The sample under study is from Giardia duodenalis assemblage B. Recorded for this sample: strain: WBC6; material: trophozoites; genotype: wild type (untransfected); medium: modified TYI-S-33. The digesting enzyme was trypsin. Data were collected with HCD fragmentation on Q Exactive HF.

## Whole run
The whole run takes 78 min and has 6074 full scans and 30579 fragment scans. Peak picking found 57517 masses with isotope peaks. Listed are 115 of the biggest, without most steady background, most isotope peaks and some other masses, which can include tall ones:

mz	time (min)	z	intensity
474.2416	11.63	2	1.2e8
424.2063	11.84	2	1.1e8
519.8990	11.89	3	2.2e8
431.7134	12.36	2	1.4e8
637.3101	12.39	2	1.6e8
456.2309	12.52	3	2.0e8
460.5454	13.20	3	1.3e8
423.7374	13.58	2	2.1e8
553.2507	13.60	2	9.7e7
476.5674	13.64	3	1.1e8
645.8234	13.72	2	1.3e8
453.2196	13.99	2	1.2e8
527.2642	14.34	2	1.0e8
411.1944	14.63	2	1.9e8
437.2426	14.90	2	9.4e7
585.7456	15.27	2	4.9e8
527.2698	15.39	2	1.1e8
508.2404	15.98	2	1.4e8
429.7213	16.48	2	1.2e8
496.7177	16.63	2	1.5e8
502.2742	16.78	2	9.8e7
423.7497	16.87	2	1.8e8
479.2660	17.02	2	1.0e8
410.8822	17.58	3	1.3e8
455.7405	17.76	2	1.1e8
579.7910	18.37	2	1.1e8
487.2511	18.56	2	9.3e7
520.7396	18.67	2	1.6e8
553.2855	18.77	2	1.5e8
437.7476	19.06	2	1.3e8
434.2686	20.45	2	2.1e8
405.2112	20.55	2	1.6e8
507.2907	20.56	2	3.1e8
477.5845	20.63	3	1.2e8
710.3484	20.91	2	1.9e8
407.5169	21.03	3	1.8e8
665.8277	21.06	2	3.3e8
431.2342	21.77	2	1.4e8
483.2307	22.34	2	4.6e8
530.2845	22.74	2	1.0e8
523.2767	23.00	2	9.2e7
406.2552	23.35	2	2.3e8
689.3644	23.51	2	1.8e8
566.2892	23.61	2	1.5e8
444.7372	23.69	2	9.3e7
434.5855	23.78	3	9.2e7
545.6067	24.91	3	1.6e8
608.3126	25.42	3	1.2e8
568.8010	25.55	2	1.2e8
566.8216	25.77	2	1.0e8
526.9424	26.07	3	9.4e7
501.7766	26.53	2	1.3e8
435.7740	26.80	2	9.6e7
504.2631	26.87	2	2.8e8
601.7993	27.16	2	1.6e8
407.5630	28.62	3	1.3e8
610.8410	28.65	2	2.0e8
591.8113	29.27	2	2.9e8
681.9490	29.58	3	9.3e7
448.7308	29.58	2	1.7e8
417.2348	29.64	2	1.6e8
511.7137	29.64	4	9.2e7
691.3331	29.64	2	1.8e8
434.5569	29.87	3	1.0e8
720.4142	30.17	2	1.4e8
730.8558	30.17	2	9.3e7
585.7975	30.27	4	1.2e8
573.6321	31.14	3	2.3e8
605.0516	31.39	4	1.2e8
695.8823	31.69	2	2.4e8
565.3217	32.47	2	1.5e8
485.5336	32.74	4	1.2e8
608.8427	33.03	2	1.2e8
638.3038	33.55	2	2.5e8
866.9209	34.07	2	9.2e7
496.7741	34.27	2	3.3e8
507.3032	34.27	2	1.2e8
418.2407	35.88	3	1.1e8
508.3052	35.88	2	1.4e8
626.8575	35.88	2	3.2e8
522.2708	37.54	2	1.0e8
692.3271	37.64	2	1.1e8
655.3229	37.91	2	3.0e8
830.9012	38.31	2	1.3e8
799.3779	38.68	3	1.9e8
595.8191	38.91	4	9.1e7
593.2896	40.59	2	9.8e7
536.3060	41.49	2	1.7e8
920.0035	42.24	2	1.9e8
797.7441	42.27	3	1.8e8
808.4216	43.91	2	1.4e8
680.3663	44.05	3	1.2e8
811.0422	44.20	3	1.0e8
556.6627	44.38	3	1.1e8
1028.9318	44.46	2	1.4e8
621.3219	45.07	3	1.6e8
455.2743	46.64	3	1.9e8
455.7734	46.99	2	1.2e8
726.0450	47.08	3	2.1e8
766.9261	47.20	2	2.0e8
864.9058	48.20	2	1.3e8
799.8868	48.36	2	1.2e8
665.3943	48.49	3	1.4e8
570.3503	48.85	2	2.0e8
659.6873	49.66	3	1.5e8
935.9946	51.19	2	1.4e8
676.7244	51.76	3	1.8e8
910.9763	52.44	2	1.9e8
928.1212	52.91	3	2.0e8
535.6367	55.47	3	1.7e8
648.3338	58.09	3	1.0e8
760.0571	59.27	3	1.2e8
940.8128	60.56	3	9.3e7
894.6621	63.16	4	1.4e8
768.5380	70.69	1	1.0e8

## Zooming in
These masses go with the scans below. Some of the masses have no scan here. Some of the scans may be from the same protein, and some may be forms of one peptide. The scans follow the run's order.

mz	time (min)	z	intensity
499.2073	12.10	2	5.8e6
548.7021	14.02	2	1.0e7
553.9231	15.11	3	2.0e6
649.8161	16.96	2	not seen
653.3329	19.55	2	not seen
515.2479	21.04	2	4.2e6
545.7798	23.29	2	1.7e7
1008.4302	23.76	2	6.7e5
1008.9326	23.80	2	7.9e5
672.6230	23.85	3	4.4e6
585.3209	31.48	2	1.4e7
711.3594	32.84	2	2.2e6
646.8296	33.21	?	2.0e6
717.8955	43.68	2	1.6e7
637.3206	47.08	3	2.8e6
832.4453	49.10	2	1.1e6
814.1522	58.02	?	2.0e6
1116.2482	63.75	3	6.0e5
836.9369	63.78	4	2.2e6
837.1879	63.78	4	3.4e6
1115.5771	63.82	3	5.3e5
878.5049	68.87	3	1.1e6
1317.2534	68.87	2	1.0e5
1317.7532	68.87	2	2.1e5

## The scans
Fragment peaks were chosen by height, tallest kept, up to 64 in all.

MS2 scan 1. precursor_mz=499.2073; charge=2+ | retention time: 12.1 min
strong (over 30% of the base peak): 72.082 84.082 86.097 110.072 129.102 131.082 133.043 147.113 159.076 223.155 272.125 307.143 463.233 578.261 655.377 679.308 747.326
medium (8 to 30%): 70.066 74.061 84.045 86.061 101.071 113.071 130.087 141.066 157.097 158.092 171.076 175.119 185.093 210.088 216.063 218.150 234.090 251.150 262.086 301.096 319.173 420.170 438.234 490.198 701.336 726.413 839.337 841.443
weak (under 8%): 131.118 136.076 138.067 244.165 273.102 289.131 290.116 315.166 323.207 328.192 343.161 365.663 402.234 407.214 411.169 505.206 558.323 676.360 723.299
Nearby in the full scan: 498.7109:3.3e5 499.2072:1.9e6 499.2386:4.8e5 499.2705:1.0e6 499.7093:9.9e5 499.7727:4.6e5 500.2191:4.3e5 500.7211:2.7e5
Fragment matches: {"imm V": 72.082, "imm T": 74.061, "imm K-NH3": 84.082, "y(1)-H2O": 129.102, "y(1)-NH3": 130.087, "a(2)": 131.082, "imm C(cam)": 133.043, "b(2)-H2O": 141.066, "y(1)": 147.113, "b(2)": 159.076, "y(2)-H2O": 289.131, "y(2)-NH3": 290.116, "b(3)-H2O": 301.096, "y(2)": 307.143, "y(7)-H2O(2+)": 411.169, "y(7)(2+)": 420.170, "y(4)": 463.233, "prec-H2O(2+)": 490.198, "y(5)": 578.261, "y(6)": 679.308, "y(7)": 839.337}
First choice: GTC(+57.02)TDGVC(+57.02)K (prob. 0.99)
Likely interfering peptide: GVDAPPKDAK (2+, m/z 499.27): b(2) 157.097, y(2) 218.150, b(3) 272.125, b(4) 343.161, y(5) 558.323, y(6) 655.377, y(7) 726.413, y(8) 841.443

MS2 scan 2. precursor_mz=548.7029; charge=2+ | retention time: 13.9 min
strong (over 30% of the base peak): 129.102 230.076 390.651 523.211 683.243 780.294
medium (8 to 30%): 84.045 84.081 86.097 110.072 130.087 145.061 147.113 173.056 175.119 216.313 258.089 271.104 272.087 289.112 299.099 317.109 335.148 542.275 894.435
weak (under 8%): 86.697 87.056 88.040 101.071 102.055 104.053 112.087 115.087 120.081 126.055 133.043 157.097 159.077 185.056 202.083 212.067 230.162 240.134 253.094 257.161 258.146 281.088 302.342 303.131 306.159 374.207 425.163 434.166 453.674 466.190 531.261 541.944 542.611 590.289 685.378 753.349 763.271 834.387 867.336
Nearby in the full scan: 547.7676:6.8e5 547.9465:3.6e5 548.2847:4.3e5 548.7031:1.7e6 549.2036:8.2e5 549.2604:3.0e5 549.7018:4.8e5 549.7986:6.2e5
Fragment matches: {"a(1)": 88.040, "imm M": 104.053, "imm R-NH3": 112.087, "imm C(cam)": 133.043, "a(2)": 145.061, "b(2)": 173.056, "y(1)": 175.119, "a(3)": 202.083, "b(3)-H2O": 212.067, "b(3)": 230.076, "int. PC(+57.02)": 258.089, "a(4)": 289.112, "b(4)-H2O": 299.099, "b(4)": 317.109, "y(2)": 335.148, "y(6)(2+)": 390.651, "y(7)-H2O(2+)": 425.163, "y(7)(2+)": 434.166, "y(8)-H2O(2+)": 453.674, "y(3)": 466.190, "y(4)": 523.211, "y(5)": 683.243, "y(6)-NH3": 763.271, "y(6)": 780.294}
First choice: DGGSPC(+57.02)GMC(+57.02)R (prob. 0.99)
Protein: Cytidine deaminase (QR46_3786, A0A132NR99)

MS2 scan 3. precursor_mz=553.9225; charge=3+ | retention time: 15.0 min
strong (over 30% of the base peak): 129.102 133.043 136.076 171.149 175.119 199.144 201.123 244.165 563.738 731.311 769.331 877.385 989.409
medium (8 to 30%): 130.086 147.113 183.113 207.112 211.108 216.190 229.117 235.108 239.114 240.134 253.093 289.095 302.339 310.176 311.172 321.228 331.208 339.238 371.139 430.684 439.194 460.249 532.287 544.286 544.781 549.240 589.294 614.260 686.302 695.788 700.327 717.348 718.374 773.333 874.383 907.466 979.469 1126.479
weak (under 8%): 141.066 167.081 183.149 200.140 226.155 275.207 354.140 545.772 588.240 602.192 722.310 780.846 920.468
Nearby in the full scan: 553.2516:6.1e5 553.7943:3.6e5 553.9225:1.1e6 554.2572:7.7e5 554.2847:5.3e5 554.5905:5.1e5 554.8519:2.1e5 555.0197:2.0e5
Fragment matches: {"imm Y": 136.076, "a(2)": 171.149, "y(1)": 175.119, "b(2)": 199.144, "int. THD": 354.140, "y(4)": 549.240, "y(9)(2+)": 563.738, "y(10)(2+)": 614.260, "y(5)": 686.302, "y(11)(2+)": 695.788, "y(12)-H2O(2+)": 722.310, "y(12)(2+)": 731.311, "y(6)": 773.333, "y(13)(2+)": 780.846, "y(7)": 874.383, "y(8)": 989.409, "y(9)": 1126.479}
First choice: VVAYTHDTSHNMER (prob. 0.99)
Likely interfering peptide: EVC(+57.02)QEEGVR (2+, m/z 553.25): b(2) 229.117, y(3) 331.208, y(4) 460.249, y(5) 589.294, y(6) 717.348, y(7) 877.385

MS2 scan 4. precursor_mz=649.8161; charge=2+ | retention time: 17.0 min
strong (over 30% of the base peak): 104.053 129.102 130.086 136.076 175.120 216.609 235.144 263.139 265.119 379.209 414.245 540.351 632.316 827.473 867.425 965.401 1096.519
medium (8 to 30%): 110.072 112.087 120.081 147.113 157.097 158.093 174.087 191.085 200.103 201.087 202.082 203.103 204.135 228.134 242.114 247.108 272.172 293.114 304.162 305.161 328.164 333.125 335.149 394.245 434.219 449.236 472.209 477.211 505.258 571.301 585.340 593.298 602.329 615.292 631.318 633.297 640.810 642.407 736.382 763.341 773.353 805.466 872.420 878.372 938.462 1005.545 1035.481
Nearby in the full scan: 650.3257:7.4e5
Fragment matches: {"imm M": 104.053, "y(1)-H2O": 129.102, "y(1)-NH3": 130.086, "y(1)": 147.113, "b(2)": 203.103, "y(2)": 204.135, "b(3)-H2O": 242.114, "y(9)(2+)": 434.219, "y(5)": 449.236, "prec-H2O(2+)": 640.810, "y(8)": 736.382, "y(9)": 867.425, "y(10)": 938.462}
First choice: TTGTAMSTVSASGK (prob. 0.99)

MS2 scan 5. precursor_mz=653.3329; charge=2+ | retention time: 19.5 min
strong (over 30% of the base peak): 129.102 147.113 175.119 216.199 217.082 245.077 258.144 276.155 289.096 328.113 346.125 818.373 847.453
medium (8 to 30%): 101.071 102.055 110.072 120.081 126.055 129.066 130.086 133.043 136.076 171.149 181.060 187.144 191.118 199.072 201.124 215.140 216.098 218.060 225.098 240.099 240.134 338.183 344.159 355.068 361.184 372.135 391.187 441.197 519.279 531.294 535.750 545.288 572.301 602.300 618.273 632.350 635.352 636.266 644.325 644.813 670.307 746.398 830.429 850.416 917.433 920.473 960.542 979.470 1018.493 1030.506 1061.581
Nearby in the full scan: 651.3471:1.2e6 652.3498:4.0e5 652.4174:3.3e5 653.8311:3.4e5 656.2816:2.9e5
Fragment matches: {"imm E": 102.055, "y(1)-H2O": 129.102, "y(1)-NH3": 130.086, "y(1)": 147.113, "int. TI-CO": 187.144, "int. TI": 215.140, "int. TN": 216.098, "a(2)": 217.082, "b(2)": 245.077, "y(2)-H2O": 258.144, "y(2)": 276.155, "b(3)-H2O": 328.113, "b(3)": 346.125, "y(3)": 391.187, "b(4)-H2O": 441.197, "y(4)": 519.279, "y(9)(2+)": 531.294, "y(5)": 632.350, "prec-H2O(2+)": 644.325, "prec-NH3(2+)": 644.813, "y(6)": 746.398, "y(7)-NH3": 830.429, "y(7)": 847.453, "y(8)": 960.542, "b(9)": 1030.506, "y(9)": 1061.581}
First choice: DETITNLKDEK (prob. 0.99)

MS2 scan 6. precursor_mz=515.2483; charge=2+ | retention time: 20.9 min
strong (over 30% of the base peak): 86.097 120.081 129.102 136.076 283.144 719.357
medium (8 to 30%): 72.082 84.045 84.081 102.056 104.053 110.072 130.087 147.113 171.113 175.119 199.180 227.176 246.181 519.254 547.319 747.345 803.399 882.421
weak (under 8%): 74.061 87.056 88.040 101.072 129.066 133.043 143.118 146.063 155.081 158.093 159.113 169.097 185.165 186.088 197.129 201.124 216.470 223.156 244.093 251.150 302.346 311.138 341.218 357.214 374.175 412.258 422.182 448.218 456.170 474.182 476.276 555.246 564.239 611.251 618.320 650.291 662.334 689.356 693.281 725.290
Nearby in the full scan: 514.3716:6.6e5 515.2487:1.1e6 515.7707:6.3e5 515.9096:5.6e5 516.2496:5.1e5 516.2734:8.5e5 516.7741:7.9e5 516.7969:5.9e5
Fragment matches: {"imm V": 72.082, "imm T": 74.061, "imm E-H2O": 84.045, "imm K-NH3": 84.081, "imm D": 88.040, "imm E": 102.056, "imm F": 120.081, "y(1)-H2O": 129.102, "y(1)-NH3": 130.087, "imm Y": 136.076, "y(1)": 147.113, "int. GDA": 244.093, "y(2)": 246.181, "a(2)": 283.144, "b(2)": 311.138, "y(3)-H2O": 357.214, "y(4)": 476.276, "y(6)": 662.334, "y(7)": 719.357, "y(8)": 882.421}
First choice: FYGDATEVK (prob. 0.99)
Protein: Putative ATP/GTP binding protein (QR46_3197, A0A132NT42)
Likely interfering peptide: LINAVATGDR (2+, m/z 515.29): y(1) 175.119, b(2) 227.176, b(3) 341.218, b(4) 412.258, y(4) 448.218, y(5) 519.254, y(6) 618.320, y(7) 689.356, y(8) 803.399

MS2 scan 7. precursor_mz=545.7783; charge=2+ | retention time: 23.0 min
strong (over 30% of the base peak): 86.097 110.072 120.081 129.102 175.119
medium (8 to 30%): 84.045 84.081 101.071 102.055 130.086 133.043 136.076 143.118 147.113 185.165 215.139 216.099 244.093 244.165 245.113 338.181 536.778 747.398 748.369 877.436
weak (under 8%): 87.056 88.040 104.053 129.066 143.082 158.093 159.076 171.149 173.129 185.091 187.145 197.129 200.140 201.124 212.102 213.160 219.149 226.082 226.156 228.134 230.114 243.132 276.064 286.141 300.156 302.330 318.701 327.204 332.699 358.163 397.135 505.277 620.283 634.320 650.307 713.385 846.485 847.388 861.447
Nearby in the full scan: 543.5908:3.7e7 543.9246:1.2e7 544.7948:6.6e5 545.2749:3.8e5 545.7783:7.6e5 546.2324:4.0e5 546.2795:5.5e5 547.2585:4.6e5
Fragment matches: {"imm E-H2O": 84.045, "imm K-NH3": 84.081, "imm L/I": 86.097, "imm N": 87.056, "a(1)": 101.071, "imm E": 102.055, "imm F": 120.081, "y(1)-H2O": 129.102, "y(1)-NH3": 130.086, "y(1)": 147.113, "b(2)-H2O": 212.102, "y(2)-H2O": 226.156, "b(2)": 230.114, "y(2)": 244.165, "y(4)": 505.277, "prec-H2O(2+)": 536.778, "y(5)": 634.320, "y(6)": 748.369, "b(7)": 847.388, "y(7)": 861.447}
First choice: QTLNEFNPK (prob. 0.99)
Protein: Cytidine deaminase (QR46_3786, A0A132NR99)

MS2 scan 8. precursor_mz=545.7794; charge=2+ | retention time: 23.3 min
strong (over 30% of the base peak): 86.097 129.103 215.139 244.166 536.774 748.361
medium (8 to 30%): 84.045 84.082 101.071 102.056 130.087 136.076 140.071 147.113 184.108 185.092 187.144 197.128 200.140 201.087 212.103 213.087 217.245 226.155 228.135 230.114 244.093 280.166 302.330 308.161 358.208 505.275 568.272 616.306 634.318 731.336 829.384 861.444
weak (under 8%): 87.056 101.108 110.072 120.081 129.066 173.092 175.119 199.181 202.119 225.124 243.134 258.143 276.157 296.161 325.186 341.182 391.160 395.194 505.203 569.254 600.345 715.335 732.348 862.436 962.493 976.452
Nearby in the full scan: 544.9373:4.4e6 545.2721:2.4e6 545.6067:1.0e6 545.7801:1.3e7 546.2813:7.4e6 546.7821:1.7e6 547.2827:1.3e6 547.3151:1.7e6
The same precursor as scan 7 and at about the same time. Shared peaks include scan 7's b(2), y(1), y(2), y(4), y(5), y(6) and y(7).
Fragment matches: {"imm E-H2O": 84.045, "imm K-NH3": 84.082, "imm L/I": 86.097, "imm N": 87.056, "a(1)": 101.071, "imm K": 101.108, "imm E": 102.056, "imm F": 120.081, "y(1)-H2O": 129.103, "y(1)-NH3": 130.087, "y(1)": 147.113, "int. TL-CO": 187.144, "int. TL-H2O": 197.128, "int. LN-CO": 200.140, "a(2)": 202.119, "b(2)-H2O": 212.103, "b(2)-NH3": 213.087, "int. TL": 215.139, "y(2)-H2O": 226.155, "int. LN": 228.135, "b(2)": 230.114, "int. NE": 244.093, "y(2)": 244.166, "b(3)-H2O": 325.186, "y(3)-NH3": 341.182, "y(3)": 358.208, "int. NEF": 391.160, "int. NEFN": 505.203, "y(4)": 505.275, "prec-H2O(2+)": 536.774, "b(5)-H2O": 568.272, "b(5)-NH3": 569.254, "y(5)-H2O": 616.306, "y(5)": 634.318, "b(6)-H2O": 715.335, "y(6)-NH3": 731.336, "y(6)": 748.361, "b(7)-H2O": 829.384, "y(7)": 861.444, "y(8)": 962.493}
First choice: QTLNEFNPK (prob. 0.99)
Protein: Cytidine deaminase (QR46_3786, A0A132NR99)

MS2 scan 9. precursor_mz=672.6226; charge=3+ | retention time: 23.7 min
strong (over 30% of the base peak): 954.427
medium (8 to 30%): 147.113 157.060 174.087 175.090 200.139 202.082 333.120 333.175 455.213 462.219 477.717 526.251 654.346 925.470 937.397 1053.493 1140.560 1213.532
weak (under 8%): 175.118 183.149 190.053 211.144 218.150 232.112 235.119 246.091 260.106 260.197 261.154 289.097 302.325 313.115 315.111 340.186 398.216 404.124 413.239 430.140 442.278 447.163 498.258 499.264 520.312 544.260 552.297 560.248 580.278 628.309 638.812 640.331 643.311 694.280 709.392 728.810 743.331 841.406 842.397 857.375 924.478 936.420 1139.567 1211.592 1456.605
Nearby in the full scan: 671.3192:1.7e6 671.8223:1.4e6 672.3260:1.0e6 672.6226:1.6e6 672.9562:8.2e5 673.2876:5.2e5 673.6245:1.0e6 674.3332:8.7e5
Fragment matches: {"y(1)": 147.113, "a(2)": 174.087, "b(2)": 202.082, "int. C(+57.02)V-CO": 232.112, "int. MN": 246.091, "int. C(+57.02)V": 260.106, "y(2)": 261.154, "int. GAC(+57.02)": 289.097, "b(3)-H2O": 315.111, "b(3)": 333.120, "y(3)": 398.216, "int. DGAC(+57.02)": 404.124, "b(4)-NH3": 430.140, "b(4)": 447.163, "y(8)(2+)": 477.717, "y(4)": 499.264, "b(5)": 560.248, "y(5)": 628.309, "int. PNDETH": 694.280, "y(13)(2+)": 728.810, "y(6)": 743.331, "y(7)": 857.375, "y(8)-H2O": 936.420, "y(8)-NH3": 937.397, "y(8)": 954.427, "y(9)": 1053.493, "y(10)": 1213.532, "y(13)": 1456.605}
First choice: NSMNIDGAC(+57.02)VPNDETHNK (prob. 0.99)

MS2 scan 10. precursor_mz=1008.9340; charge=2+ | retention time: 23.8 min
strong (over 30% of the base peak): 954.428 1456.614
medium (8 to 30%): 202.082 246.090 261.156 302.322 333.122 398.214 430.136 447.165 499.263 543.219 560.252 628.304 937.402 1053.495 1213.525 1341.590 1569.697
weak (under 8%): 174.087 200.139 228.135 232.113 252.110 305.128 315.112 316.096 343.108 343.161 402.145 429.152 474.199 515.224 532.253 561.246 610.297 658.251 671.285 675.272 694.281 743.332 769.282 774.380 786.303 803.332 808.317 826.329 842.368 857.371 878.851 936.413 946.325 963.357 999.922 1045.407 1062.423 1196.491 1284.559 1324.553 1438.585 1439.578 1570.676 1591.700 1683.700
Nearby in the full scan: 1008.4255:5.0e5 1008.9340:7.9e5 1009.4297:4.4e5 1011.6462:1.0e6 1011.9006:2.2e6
Fragment matches: {"a(2)": 174.087, "int. NI-CO": 200.139, "b(2)": 202.082, "int. NI": 228.135, "int. MN": 246.090, "int. HN": 252.110, "y(2)": 261.156, "a(3)": 305.128, "b(3)-H2O": 315.112, "b(3)-NH3": 316.096, "b(3)": 333.122, "int. NID": 343.161, "y(3)": 398.214, "b(4)-H2O": 429.152, "b(4)-NH3": 430.136, "b(4)": 447.165, "int. MNID": 474.199, "y(4)": 499.263, "a(5)": 532.253, "b(5)-NH3": 543.219, "b(5)": 560.252, "y(5)-H2O": 610.297, "y(5)": 628.304, "b(6)-NH3": 658.251, "b(6)": 675.272, "int. PNDETH": 694.281, "y(6)": 743.332, "b(8)-NH3": 786.303, "b(8)": 803.332, "y(15)(2+)": 842.368, "y(7)": 857.371, "y(8)-H2O": 936.413, "y(8)-NH3": 937.402, "b(9)-NH3": 946.325, "y(8)": 954.428, "b(9)": 963.357, "prec-NH3(2+)": 999.922, "b(10)-NH3": 1045.407, "y(9)": 1053.495, "b(10)": 1062.423, "y(10)-NH3": 1196.491, "y(10)": 1213.525, "y(11)": 1284.559, "y(12)-NH3": 1324.553, "y(12)": 1341.590, "y(13)-H2O": 1438.585, "y(13)-NH3": 1439.578, "y(13)": 1456.614, "y(14)": 1569.697}
First choice: NSMNIDGAC(+57.02)VPNDETHNK selected as M+1 (prob. 0.99)

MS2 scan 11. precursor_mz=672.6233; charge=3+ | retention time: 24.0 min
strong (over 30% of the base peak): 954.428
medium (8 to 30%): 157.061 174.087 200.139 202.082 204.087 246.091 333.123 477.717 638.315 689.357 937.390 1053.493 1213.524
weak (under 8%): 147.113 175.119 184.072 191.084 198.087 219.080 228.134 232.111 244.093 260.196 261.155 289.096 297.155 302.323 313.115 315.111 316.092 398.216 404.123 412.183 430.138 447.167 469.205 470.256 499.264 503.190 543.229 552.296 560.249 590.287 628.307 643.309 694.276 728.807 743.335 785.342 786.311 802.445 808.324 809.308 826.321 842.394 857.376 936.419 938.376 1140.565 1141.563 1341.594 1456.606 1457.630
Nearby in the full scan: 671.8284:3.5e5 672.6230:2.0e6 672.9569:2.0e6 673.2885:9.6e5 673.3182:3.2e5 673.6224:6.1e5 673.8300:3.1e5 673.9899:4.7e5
The same precursor as scan 9 and at about the same time. Recurring here: that scan's y(6), y(7), y(8), y(8)(2+), y(9), y(10), y(13) and y(13)(2+).
Fragment matches: {"y(1)": 147.113, "a(2)": 174.087, "b(2)-H2O": 184.072, "int. SM-CO": 191.084, "int. NI-CO": 200.139, "b(2)": 202.082, "int. SM": 219.080, "int. NI": 228.134, "int. DGA": 244.093, "int. MN": 246.091, "y(2)": 261.155, "int. GAC(+57.02)": 289.096, "b(3)-H2O": 315.111, "b(3)-NH3": 316.092, "b(3)": 333.123, "y(3)": 398.216, "int. DGAC(+57.02)": 404.123, "b(4)-NH3": 430.138, "b(4)": 447.167, "y(8)-NH3(2+)": 469.205, "y(8)(2+)": 477.717, "y(4)": 499.264, "b(5)-NH3": 543.229, "b(5)": 560.249, "y(5)": 628.307, "int. PNDETH": 694.276, "y(13)(2+)": 728.807, "y(6)": 743.335, "y(14)(2+)": 785.342, "b(8)-NH3": 786.311, "y(7)": 857.376, "y(8)-H2O": 936.419, "y(8)-NH3": 937.390, "y(8)": 954.428, "y(9)": 1053.493, "y(10)": 1213.524, "y(12)": 1341.594, "y(13)": 1456.606}
First choice: NSMNIDGAC(+57.02)VPNDETHNK (prob. 0.99)

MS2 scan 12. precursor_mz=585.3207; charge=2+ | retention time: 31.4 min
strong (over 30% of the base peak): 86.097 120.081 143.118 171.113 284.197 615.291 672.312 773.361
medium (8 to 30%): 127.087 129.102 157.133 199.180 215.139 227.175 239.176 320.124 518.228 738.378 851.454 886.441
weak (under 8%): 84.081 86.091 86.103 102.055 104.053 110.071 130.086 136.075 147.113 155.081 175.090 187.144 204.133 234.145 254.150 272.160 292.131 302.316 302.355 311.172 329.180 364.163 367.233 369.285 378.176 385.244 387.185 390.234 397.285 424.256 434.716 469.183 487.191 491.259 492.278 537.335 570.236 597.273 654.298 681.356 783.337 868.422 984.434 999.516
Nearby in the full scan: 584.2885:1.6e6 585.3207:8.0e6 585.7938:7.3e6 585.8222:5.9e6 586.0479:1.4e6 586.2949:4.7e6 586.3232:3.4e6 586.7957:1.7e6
Fragment matches: {"imm K-NH3": 84.081, "imm L/I": 86.097, "int. GP-CO": 127.087, "y(1)-H2O": 129.102, "y(1)-NH3": 130.086, "a(2)": 143.118, "y(1)": 147.113, "int. GP": 155.081, "b(2)": 171.113, "int. LT-CO": 187.144, "int. IL-CO": 199.180, "y(2)": 204.133, "int. LT": 215.139, "int. IL": 227.175, "int. LTG-H2O": 254.150, "int. LTG": 272.160, "b(3)": 284.197, "y(3)": 364.163, "a(4)": 369.285, "y(8)-H2O(2+)": 378.176, "int. LLTG": 385.244, "y(8)(2+)": 387.185, "b(4)": 397.285, "y(9)-H2O(2+)": 434.716, "int. PPGC(+57.02)G": 469.183, "y(10)-H2O(2+)": 491.259, "b(6)-H2O": 537.335, "y(6)": 615.291, "y(7)": 672.312, "y(8)": 773.361, "y(9)-H2O": 868.422, "y(9)": 886.441, "y(10)": 999.516}
First choice: GILLTGPPGC(+57.02)GK (prob. 0.99)

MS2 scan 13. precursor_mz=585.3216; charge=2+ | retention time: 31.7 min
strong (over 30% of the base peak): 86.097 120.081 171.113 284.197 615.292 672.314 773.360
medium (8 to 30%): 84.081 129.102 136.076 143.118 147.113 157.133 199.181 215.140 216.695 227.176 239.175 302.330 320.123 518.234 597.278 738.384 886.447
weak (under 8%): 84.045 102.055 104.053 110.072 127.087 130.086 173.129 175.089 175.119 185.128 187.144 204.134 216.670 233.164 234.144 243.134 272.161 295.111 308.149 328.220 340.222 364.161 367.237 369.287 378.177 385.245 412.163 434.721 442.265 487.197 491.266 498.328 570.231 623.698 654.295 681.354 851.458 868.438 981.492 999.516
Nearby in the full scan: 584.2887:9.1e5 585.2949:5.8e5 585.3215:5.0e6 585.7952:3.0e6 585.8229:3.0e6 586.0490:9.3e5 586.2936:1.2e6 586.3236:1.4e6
Same precursor as scan 12 and at about the same time. The peaks in common include that scan's b(3), y(1), y(2), y(3), y(6), y(7), y(8) and y(9).
Fragment matches: {"imm K-NH3": 84.081, "imm L/I": 86.097, "y(1)-H2O": 129.102, "y(1)-NH3": 130.086, "a(2)": 143.118, "y(1)": 147.113, "b(2)": 171.113, "int. LT-CO": 187.144, "int. IL-CO": 199.181, "y(2)": 204.134, "int. LT": 215.140, "int. IL": 227.176, "int. LTG": 272.161, "b(3)": 284.197, "y(6)(2+)": 308.149, "int. LLT": 328.220, "y(3)": 364.161, "y(8)-H2O(2+)": 378.177, "int. LLTG": 385.245, "int. PPGC(+57.02)": 412.163, "y(9)-H2O(2+)": 434.721, "y(10)-H2O(2+)": 491.266, "b(5)": 498.328, "y(5)": 518.234, "y(6)": 615.292, "y(7)": 672.314, "y(8)": 773.360, "y(9)-H2O": 868.438, "y(9)": 886.447}
First choice: GILLTGPPGC(+57.02)GK (prob. 0.99)

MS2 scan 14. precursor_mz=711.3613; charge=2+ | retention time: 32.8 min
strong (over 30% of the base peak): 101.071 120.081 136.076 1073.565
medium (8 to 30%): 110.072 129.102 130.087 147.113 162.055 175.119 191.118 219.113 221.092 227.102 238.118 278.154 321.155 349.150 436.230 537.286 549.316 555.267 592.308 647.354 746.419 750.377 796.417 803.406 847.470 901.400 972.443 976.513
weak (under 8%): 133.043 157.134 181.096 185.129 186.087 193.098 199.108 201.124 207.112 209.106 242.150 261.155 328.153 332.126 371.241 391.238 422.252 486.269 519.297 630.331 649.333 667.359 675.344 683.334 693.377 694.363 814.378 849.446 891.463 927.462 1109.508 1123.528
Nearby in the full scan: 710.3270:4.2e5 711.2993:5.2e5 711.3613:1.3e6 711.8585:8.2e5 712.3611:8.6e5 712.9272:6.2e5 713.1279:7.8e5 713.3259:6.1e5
Fragment matches: {"imm Q": 101.071, "y(1)-H2O": 129.102, "y(1)-NH3": 130.087, "imm Y": 136.076, "y(1)": 147.113, "int. GQ": 186.087, "a(2)": 193.098, "int. PE-CO": 199.108, "int. TV": 201.124, "b(2)": 221.092, "int. PE": 227.102, "int. QL": 242.150, "y(2)": 278.154, "a(3)": 321.155, "int. PET": 328.153, "b(3)-NH3": 332.126, "b(3)": 349.150, "y(3)": 391.238, "y(4)": 519.297, "y(9)(2+)": 537.286, "y(10)-H2O(2+)": 592.308, "y(5)-NH3": 630.331, "y(5)": 647.354, "int. PETVQQ": 683.334, "y(6)": 746.419, "y(7)": 847.470, "y(8)": 976.513, "y(9)": 1073.565}
First choice: YGQPETVQQLMK (prob. 0.99)

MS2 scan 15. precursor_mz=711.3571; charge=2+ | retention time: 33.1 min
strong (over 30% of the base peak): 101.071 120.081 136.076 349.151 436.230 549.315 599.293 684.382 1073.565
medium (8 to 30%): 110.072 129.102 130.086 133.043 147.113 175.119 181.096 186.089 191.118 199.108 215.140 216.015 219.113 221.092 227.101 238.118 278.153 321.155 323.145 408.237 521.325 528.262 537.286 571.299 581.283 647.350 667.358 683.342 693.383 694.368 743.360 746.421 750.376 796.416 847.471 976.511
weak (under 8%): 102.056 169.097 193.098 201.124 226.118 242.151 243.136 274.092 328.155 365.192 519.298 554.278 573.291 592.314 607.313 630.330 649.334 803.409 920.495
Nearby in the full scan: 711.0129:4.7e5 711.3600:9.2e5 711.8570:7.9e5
The same precursor as scan 14 and at about the same time. The peaks in common include that scan's y(2), y(4), y(5), y(6), y(7), y(8), y(9) and y(9)(2+).
Fragment matches: {"imm Q": 101.071, "imm E": 102.056, "y(1)-H2O": 129.102, "y(1)-NH3": 130.086, "imm Y": 136.076, "y(1)": 147.113, "a(2)": 193.098, "b(2)": 221.092, "y(2)": 278.153, "a(3)": 321.155, "b(3)": 349.151, "y(4)": 519.298, "y(9)(2+)": 537.286, "y(10)-H2O(2+)": 592.314, "y(5)-NH3": 630.330, "y(5)": 647.350, "y(6)": 746.421, "y(7)": 847.471, "y(8)": 976.511, "y(9)": 1073.565}
First choice: YGQPETVQQLMK (prob. 0.99)

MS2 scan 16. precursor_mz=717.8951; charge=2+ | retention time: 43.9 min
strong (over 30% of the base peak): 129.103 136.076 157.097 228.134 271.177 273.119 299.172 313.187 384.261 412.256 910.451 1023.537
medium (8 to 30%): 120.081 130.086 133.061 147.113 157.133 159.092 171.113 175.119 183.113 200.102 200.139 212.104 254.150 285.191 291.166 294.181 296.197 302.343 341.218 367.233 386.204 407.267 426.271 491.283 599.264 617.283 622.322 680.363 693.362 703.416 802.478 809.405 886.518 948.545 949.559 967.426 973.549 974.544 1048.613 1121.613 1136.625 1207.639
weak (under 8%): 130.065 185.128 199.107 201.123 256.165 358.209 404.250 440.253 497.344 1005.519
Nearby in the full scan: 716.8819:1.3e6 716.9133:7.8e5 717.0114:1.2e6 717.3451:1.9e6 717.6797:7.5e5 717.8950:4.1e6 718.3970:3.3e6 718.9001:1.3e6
Fragment matches: {"imm F": 120.081, "a(2)": 129.103, "y(1)-NH3": 130.086, "y(1)": 147.113, "b(2)": 157.097, "int. AI-CO": 157.133, "int. AI": 185.128, "int. GAA": 200.102, "a(3)": 200.139, "b(3)": 228.134, "int. AAI": 256.165, "a(4)": 271.177, "y(2)": 294.181, "b(4)": 299.172, "int. GAAI": 313.187, "a(5)": 384.261, "y(3)": 407.267, "b(5)": 412.256, "y(6)": 680.363, "y(7)": 809.405, "y(8)": 910.451, "y(9)-H2O": 1005.519, "y(9)": 1023.537, "y(10)": 1136.625}
First choice: VGAAILTESGEIFK (prob. 0.99)
Protein: Cytidine deaminase (QR46_3786, A0A132NR99)

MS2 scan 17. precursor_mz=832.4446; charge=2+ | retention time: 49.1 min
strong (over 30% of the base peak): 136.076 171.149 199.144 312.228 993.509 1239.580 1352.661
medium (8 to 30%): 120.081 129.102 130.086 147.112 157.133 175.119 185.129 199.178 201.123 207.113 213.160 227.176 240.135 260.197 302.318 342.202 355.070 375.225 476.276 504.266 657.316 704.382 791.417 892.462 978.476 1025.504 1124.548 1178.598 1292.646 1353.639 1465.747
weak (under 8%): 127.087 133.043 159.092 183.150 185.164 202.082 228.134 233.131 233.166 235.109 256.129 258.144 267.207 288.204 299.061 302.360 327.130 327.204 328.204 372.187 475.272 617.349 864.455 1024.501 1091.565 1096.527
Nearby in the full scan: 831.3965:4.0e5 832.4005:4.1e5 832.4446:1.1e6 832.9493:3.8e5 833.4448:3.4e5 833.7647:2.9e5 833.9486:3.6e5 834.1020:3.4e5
Fragment matches: {"y(1)-H2O": 129.102, "y(1)-NH3": 130.086, "y(1)": 147.112, "a(2)": 171.149, "int. VL-CO": 185.164, "b(2)": 199.144, "int. SL": 201.123, "int. VL": 213.160, "int. LL": 227.176, "y(2)": 260.197, "b(3)": 312.228, "int. LLD": 342.202, "y(3)": 375.225, "y(4)": 504.266, "y(5)": 617.349, "y(6)": 704.382, "y(7)": 791.417, "y(8)": 892.462, "y(9)": 993.509, "y(10)": 1124.548, "y(11)": 1239.580, "y(12)": 1352.661, "y(13)": 1465.747}
First choice: VVLLDMTTSSLEDIK (prob. 0.99)

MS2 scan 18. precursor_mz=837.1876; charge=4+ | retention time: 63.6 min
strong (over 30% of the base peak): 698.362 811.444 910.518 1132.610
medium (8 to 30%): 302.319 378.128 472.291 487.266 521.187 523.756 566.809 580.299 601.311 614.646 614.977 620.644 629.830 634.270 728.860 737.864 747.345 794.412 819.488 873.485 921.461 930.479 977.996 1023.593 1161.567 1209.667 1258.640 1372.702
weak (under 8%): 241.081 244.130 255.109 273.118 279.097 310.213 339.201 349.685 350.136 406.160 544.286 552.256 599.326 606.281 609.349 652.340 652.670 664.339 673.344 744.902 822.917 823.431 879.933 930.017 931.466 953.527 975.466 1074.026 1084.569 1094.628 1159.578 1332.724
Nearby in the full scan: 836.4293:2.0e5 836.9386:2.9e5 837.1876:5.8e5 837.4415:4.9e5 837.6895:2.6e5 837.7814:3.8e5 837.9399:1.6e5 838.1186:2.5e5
Fragment matches: {"int. GNT-H2O": 255.109, "int. GNT": 273.118, "int. YD": 279.097, "int. VLP": 310.213, "y(7)(2+)": 349.685, "int. YDA": 350.136, "y(4)": 487.266, "b(11)(2+)": 523.756, "y(5)": 544.286, "int. PGGPGW": 552.256, "b(12)(2+)": 580.299, "y(6)": 601.311, "b(19)(3+)": 620.644, "b(13)(2+)": 629.830, "b(14)-H2O(2+)": 664.339, "b(14)(2+)": 673.344, "y(7)": 698.362, "b(15)-H2O(2+)": 728.860, "b(15)(2+)": 737.864, "b(16)(2+)": 794.412, "y(8)": 811.444, "b(17)(2+)": 822.917, "b(18)(2+)": 879.933, "y(9)": 910.518, "b(19)-H2O(2+)": 921.461, "b(19)(2+)": 930.479, "b(10)": 975.466, "b(20)-H2O(2+)": 977.996, "y(10)": 1023.593, "y(21)-H2O(2+)": 1084.569, "y(11)": 1094.628, "b(12)": 1159.578, "b(23)(2+)": 1161.567, "y(12)": 1209.667, "b(13)": 1258.640, "y(13)": 1372.702}
First choice: GAHGVTVHTDALVSEIGNTLYDAIVLPGGPGWK selected as M+1 (prob. 0.99)

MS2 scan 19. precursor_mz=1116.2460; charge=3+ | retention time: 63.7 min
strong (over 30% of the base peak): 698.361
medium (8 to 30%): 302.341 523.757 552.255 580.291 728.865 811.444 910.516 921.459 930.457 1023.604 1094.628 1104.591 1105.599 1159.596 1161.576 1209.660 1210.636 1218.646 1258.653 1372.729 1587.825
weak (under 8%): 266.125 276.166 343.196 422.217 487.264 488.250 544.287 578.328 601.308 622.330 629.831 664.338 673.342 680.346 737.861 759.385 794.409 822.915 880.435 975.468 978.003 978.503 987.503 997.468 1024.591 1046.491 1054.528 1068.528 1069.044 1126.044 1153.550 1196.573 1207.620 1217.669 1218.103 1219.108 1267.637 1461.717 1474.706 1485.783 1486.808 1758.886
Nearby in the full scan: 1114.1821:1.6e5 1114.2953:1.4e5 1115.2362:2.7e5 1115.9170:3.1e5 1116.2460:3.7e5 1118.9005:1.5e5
Fragment matches: {"b(3)": 266.125, "b(5)": 422.217, "y(4)": 487.264, "b(11)(2+)": 523.757, "y(5)": 544.287, "int. PGGPGW": 552.255, "b(12)(2+)": 580.291, "y(6)": 601.308, "b(7)": 622.330, "b(13)(2+)": 629.831, "b(14)-H2O(2+)": 664.338, "b(14)(2+)": 673.342, "y(7)": 698.361, "b(15)-H2O(2+)": 728.865, "b(15)(2+)": 737.861, "b(8)": 759.385, "b(16)(2+)": 794.409, "y(8)": 811.444, "b(17)(2+)": 822.915, "y(9)": 910.516, "b(19)-H2O(2+)": 921.459, "b(19)(2+)": 930.457, "b(10)": 975.468, "b(20)-H2O(2+)": 978.003, "b(20)-NH3(2+)": 978.503, "y(10)": 1023.604, "b(11)": 1046.491, "b(21)(2+)": 1068.528, "y(11)": 1094.628, "b(22)(2+)": 1126.044, "b(12)": 1159.596, "b(23)(2+)": 1161.576, "y(12)": 1209.660, "b(24)(2+)": 1218.103, "b(13)": 1258.653, "b(25)(2+)": 1267.637, "y(13)": 1372.729, "b(15)": 1474.706, "y(14)": 1485.783, "b(16)": 1587.825, "b(18)": 1758.886}
First choice: GAHGVTVHTDALVSEIGNTLYDAIVLPGGPGWK selected as M+2 (prob. 0.99)

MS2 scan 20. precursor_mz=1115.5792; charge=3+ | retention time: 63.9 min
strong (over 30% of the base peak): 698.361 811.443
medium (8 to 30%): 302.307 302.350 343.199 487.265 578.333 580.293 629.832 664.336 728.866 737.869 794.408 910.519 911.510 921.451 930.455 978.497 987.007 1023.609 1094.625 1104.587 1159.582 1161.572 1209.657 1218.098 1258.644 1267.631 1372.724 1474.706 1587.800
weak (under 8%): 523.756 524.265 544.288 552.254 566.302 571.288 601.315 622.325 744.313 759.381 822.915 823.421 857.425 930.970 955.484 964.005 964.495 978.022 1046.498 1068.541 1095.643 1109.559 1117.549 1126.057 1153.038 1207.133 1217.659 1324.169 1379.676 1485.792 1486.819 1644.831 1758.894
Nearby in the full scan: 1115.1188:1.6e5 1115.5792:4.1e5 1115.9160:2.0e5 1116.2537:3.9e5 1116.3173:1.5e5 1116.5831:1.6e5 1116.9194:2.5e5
Fragment matches: {"y(4)": 487.265, "b(11)(2+)": 523.756, "y(5)": 544.288, "int. PGGPGW": 552.254, "b(12)-H2O(2+)": 571.288, "b(12)(2+)": 580.293, "y(6)": 601.315, "b(7)": 622.325, "b(13)(2+)": 629.832, "b(14)-H2O(2+)": 664.336, "y(7)": 698.361, "b(15)-H2O(2+)": 728.866, "b(15)(2+)": 737.869, "b(8)": 759.381, "b(16)(2+)": 794.408, "y(8)": 811.443, "b(17)(2+)": 822.915, "b(17)(2+) isotope": 823.421, "y(9)": 910.519, "b(19)-H2O(2+)": 921.451, "b(19)(2+)": 930.455, "b(20)-NH3(2+)": 978.497, "b(20)(2+)": 987.007, "y(10)": 1023.609, "b(11)": 1046.498, "b(21)(2+)": 1068.541, "y(11)": 1094.625, "prec-H2O(3+)": 1109.559, "b(22)-NH3(2+)": 1117.549, "b(22)(2+)": 1126.057, "b(23)-NH3(2+)": 1153.038, "b(12)": 1159.582, "b(23)(2+)": 1161.572, "y(12)": 1209.657, "b(24)(2+)": 1218.098, "b(13)": 1258.644, "b(25)(2+)": 1267.631, "b(26)(2+)": 1324.169, "y(13)": 1372.724, "b(15)": 1474.706, "y(14)": 1485.792, "b(16)": 1587.800, "b(17)": 1644.831, "b(18)": 1758.894}
First choice: GAHGVTVHTDALVSEIGNTLYDAIVLPGGPGWK (prob. 0.99)

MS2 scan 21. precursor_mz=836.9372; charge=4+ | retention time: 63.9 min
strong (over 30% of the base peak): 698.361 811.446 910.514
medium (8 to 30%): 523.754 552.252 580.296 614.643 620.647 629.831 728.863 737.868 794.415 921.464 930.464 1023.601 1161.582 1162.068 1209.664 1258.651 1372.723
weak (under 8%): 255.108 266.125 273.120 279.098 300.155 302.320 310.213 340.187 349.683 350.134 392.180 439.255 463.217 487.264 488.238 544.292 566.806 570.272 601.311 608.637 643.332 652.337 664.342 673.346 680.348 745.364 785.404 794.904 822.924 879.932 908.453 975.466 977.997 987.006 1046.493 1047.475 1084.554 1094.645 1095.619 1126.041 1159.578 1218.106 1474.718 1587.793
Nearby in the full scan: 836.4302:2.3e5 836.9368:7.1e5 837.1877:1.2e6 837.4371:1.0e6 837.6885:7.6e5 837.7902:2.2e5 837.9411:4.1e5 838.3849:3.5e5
The same neutral mass as scan 20, in a different charge state and at about the same time. Shared peaks include that scan's y(6), y(7), y(8), y(9), y(10), y(11), y(12) and y(13).
Fragment matches: {"int. GNT-H2O": 255.108, "b(3)": 266.125, "int. GNT": 273.120, "int. YD": 279.098, "int. DAL": 300.155, "int. VLP": 310.213, "y(7)(2+)": 349.683, "int. YDA": 350.134, "int. LYD": 392.180, "int. LYDA": 463.217, "y(4)": 487.264, "b(10)(2+)": 488.238, "b(11)(2+)": 523.754, "y(5)": 544.292, "int. PGGPGW": 552.252, "b(12)(2+)": 580.296, "y(6)": 601.311, "b(19)(3+)": 620.647, "b(13)(2+)": 629.831, "b(14)-H2O(2+)": 664.342, "b(14)(2+)": 673.346, "y(7)": 698.361, "b(15)-H2O(2+)": 728.863, "b(15)(2+)": 737.868, "b(16)-H2O(2+)": 785.404, "b(16)(2+)": 794.415, "y(8)": 811.446, "b(17)(2+)": 822.924, "b(18)(2+)": 879.932, "y(9)": 910.514, "b(19)-H2O(2+)": 921.464, "b(19)(2+)": 930.464, "b(10)": 975.466, "b(20)-H2O(2+)": 977.997, "b(20)(2+)": 987.006, "y(10)": 1023.601, "b(11)": 1046.493, "y(21)-H2O(2+)": 1084.554, "y(11)": 1094.645, "b(22)(2+)": 1126.041, "b(12)": 1159.578, "b(23)(2+)": 1161.582, "y(12)": 1209.664, "b(24)(2+)": 1218.106, "b(13)": 1258.651, "y(13)": 1372.723, "b(15)": 1474.718, "b(16)": 1587.793}
First choice: GAHGVTVHTDALVSEIGNTLYDAIVLPGGPGWK (prob. 0.99)

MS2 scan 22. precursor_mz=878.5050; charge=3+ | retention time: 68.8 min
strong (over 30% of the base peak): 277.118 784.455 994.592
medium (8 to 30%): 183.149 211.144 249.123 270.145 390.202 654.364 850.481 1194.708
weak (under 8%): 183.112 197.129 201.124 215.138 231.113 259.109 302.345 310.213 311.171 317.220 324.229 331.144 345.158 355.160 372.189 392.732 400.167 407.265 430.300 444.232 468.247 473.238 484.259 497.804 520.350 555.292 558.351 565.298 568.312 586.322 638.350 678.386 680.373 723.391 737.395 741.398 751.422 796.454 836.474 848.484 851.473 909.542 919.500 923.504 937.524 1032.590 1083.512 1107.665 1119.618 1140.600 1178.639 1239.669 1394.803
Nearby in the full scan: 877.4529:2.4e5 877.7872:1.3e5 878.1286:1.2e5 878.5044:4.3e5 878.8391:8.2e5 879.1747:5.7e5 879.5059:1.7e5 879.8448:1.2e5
Fragment matches: {"int. SI-H2O": 183.112, "int. LP-CO": 183.149, "int. PV": 197.129, "int. SI": 201.124, "int. LP": 211.144, "a(2)": 249.123, "b(2)-H2O": 259.109, "b(2)": 277.118, "int. LPV": 310.213, "y(3)": 317.220, "int. PII": 324.229, "int. C(+57.02)AV": 331.144, "int. IC(+57.02)A": 345.158, "int. PEQ": 355.160, "b(3)-H2O": 372.189, "b(3)": 390.202, "y(7)(2+)": 392.732, "int. LPVP": 407.265, "y(4)": 430.300, "int. LPEQ": 468.247, "int. PIIC(+57.02)": 484.259, "y(9)(2+)": 497.804, "int. PVPII": 520.350, "int. PIIC(+57.02)A": 555.292, "y(5)": 558.351, "int. PLPEQ": 565.298, "b(5)-H2O": 568.312, "b(5)": 586.322, "int. PEQIGI": 638.350, "int. PIIC(+57.02)AV": 654.364, "y(7)": 784.455, "b(7)": 796.454, "b(8)": 909.542, "y(9)": 994.592, "y(10)": 1107.665, "b(10)": 1140.600, "y(11)": 1194.708, "b(11)": 1239.669, "y(13)": 1394.803}
First choice: EFLPVPIIC(+57.02)AVSISIPLPEQIGIK (prob. 0.99)
Protein: Putative ATP/GTP binding protein (QR46_3197, A0A132NT42)

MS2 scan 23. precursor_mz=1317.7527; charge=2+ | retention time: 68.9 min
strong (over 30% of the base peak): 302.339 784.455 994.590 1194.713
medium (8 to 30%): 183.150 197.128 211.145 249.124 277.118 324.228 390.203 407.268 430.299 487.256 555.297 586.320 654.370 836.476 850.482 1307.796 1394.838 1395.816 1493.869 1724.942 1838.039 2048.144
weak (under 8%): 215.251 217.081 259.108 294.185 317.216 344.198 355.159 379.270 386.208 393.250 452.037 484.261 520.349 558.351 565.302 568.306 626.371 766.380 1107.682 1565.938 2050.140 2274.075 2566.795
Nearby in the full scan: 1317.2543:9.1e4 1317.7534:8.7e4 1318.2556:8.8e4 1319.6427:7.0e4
Fragment matches: {"int. LP-CO": 183.150, "int. PV": 197.128, "int. LP": 211.145, "a(2)": 249.124, "b(2)-H2O": 259.108, "b(2)": 277.118, "y(3)": 317.216, "int. PII": 324.228, "int. PEQ": 355.159, "b(3)": 390.203, "y(4)": 430.299, "int. PIIC(+57.02)": 484.261, "b(4)": 487.256, "int. PVPII": 520.349, "int. PIIC(+57.02)A": 555.297, "y(5)": 558.351, "b(5)-H2O": 568.306, "b(5)": 586.320, "y(7)": 784.455, "y(9)": 994.590, "y(10)": 1107.682, "y(11)": 1194.713, "y(12)": 1307.796, "y(13)": 1394.838, "y(14)": 1493.869, "y(16)": 1724.942, "y(17)": 1838.039, "y(19)": 2048.144}
First choice: EFLPVPIIC(+57.02)AVSISIPLPEQIGIK selected as M+1 (prob. 0.99)
Protein: Putative ATP/GTP binding protein (QR46_3197, A0A132NT42)

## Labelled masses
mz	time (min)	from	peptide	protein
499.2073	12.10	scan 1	GTC(+57.02)TDGVC(+57.02)K	-
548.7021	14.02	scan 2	DGGSPC(+57.02)GMC(+57.02)R	Cytidine deaminase (A0A132NR99)
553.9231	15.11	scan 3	VVAYTHDTSHNMER	-
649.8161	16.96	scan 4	TTGTAMSTVSASGK	-
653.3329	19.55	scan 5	DETITNLKDEK	-
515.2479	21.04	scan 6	FYGDATEVK	Putative ATP/GTP binding protein (A0A132NT42)
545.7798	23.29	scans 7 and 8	QTLNEFNPK	Cytidine deaminase (A0A132NR99)
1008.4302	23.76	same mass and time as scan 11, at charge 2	NSMNIDGAC(+57.02)VPNDETHNK	-
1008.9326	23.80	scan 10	NSMNIDGAC(+57.02)VPNDETHNK selected as M+1	-
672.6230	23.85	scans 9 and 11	NSMNIDGAC(+57.02)VPNDETHNK	-
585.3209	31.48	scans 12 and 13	GILLTGPPGC(+57.02)GK	-
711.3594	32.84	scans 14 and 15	YGQPETVQQLMK	-
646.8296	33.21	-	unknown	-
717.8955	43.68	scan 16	VGAAILTESGEIFK	Cytidine deaminase (A0A132NR99)
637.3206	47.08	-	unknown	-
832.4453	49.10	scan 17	VVLLDMTTSSLEDIK	-
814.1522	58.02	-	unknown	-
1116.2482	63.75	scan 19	GAHGVTVHTDALVSEIGNTLYDAIVLPGGPGWK selected as M+2	-
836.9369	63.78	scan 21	GAHGVTVHTDALVSEIGNTLYDAIVLPGGPGWK	-
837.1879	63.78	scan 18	GAHGVTVHTDALVSEIGNTLYDAIVLPGGPGWK selected as M+1	-
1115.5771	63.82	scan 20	GAHGVTVHTDALVSEIGNTLYDAIVLPGGPGWK	-
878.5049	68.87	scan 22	EFLPVPIIC(+57.02)AVSISIPLPEQIGIK	Putative ATP/GTP binding protein (A0A132NT42)
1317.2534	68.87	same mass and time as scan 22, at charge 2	EFLPVPIIC(+57.02)AVSISIPLPEQIGIK	Putative ATP/GTP binding protein (A0A132NT42)
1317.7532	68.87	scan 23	EFLPVPIIC(+57.02)AVSISIPLPEQIGIK selected as M+1	Putative ATP/GTP binding protein (A0A132NT42)

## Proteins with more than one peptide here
- Scans 2, 7, 8 and 16: 3 peptides of Cytidine deaminase (QR46_3786, A0A132NR99). These scans cover residues 31-44 and 84-102 of its 134 residues.
- Scans 6, 22 and 23: 2 peptides of Putative ATP/GTP binding protein (QR46_3197, A0A132NT42). These scans cover residues 124-147 and 346-354 of its 448 residues.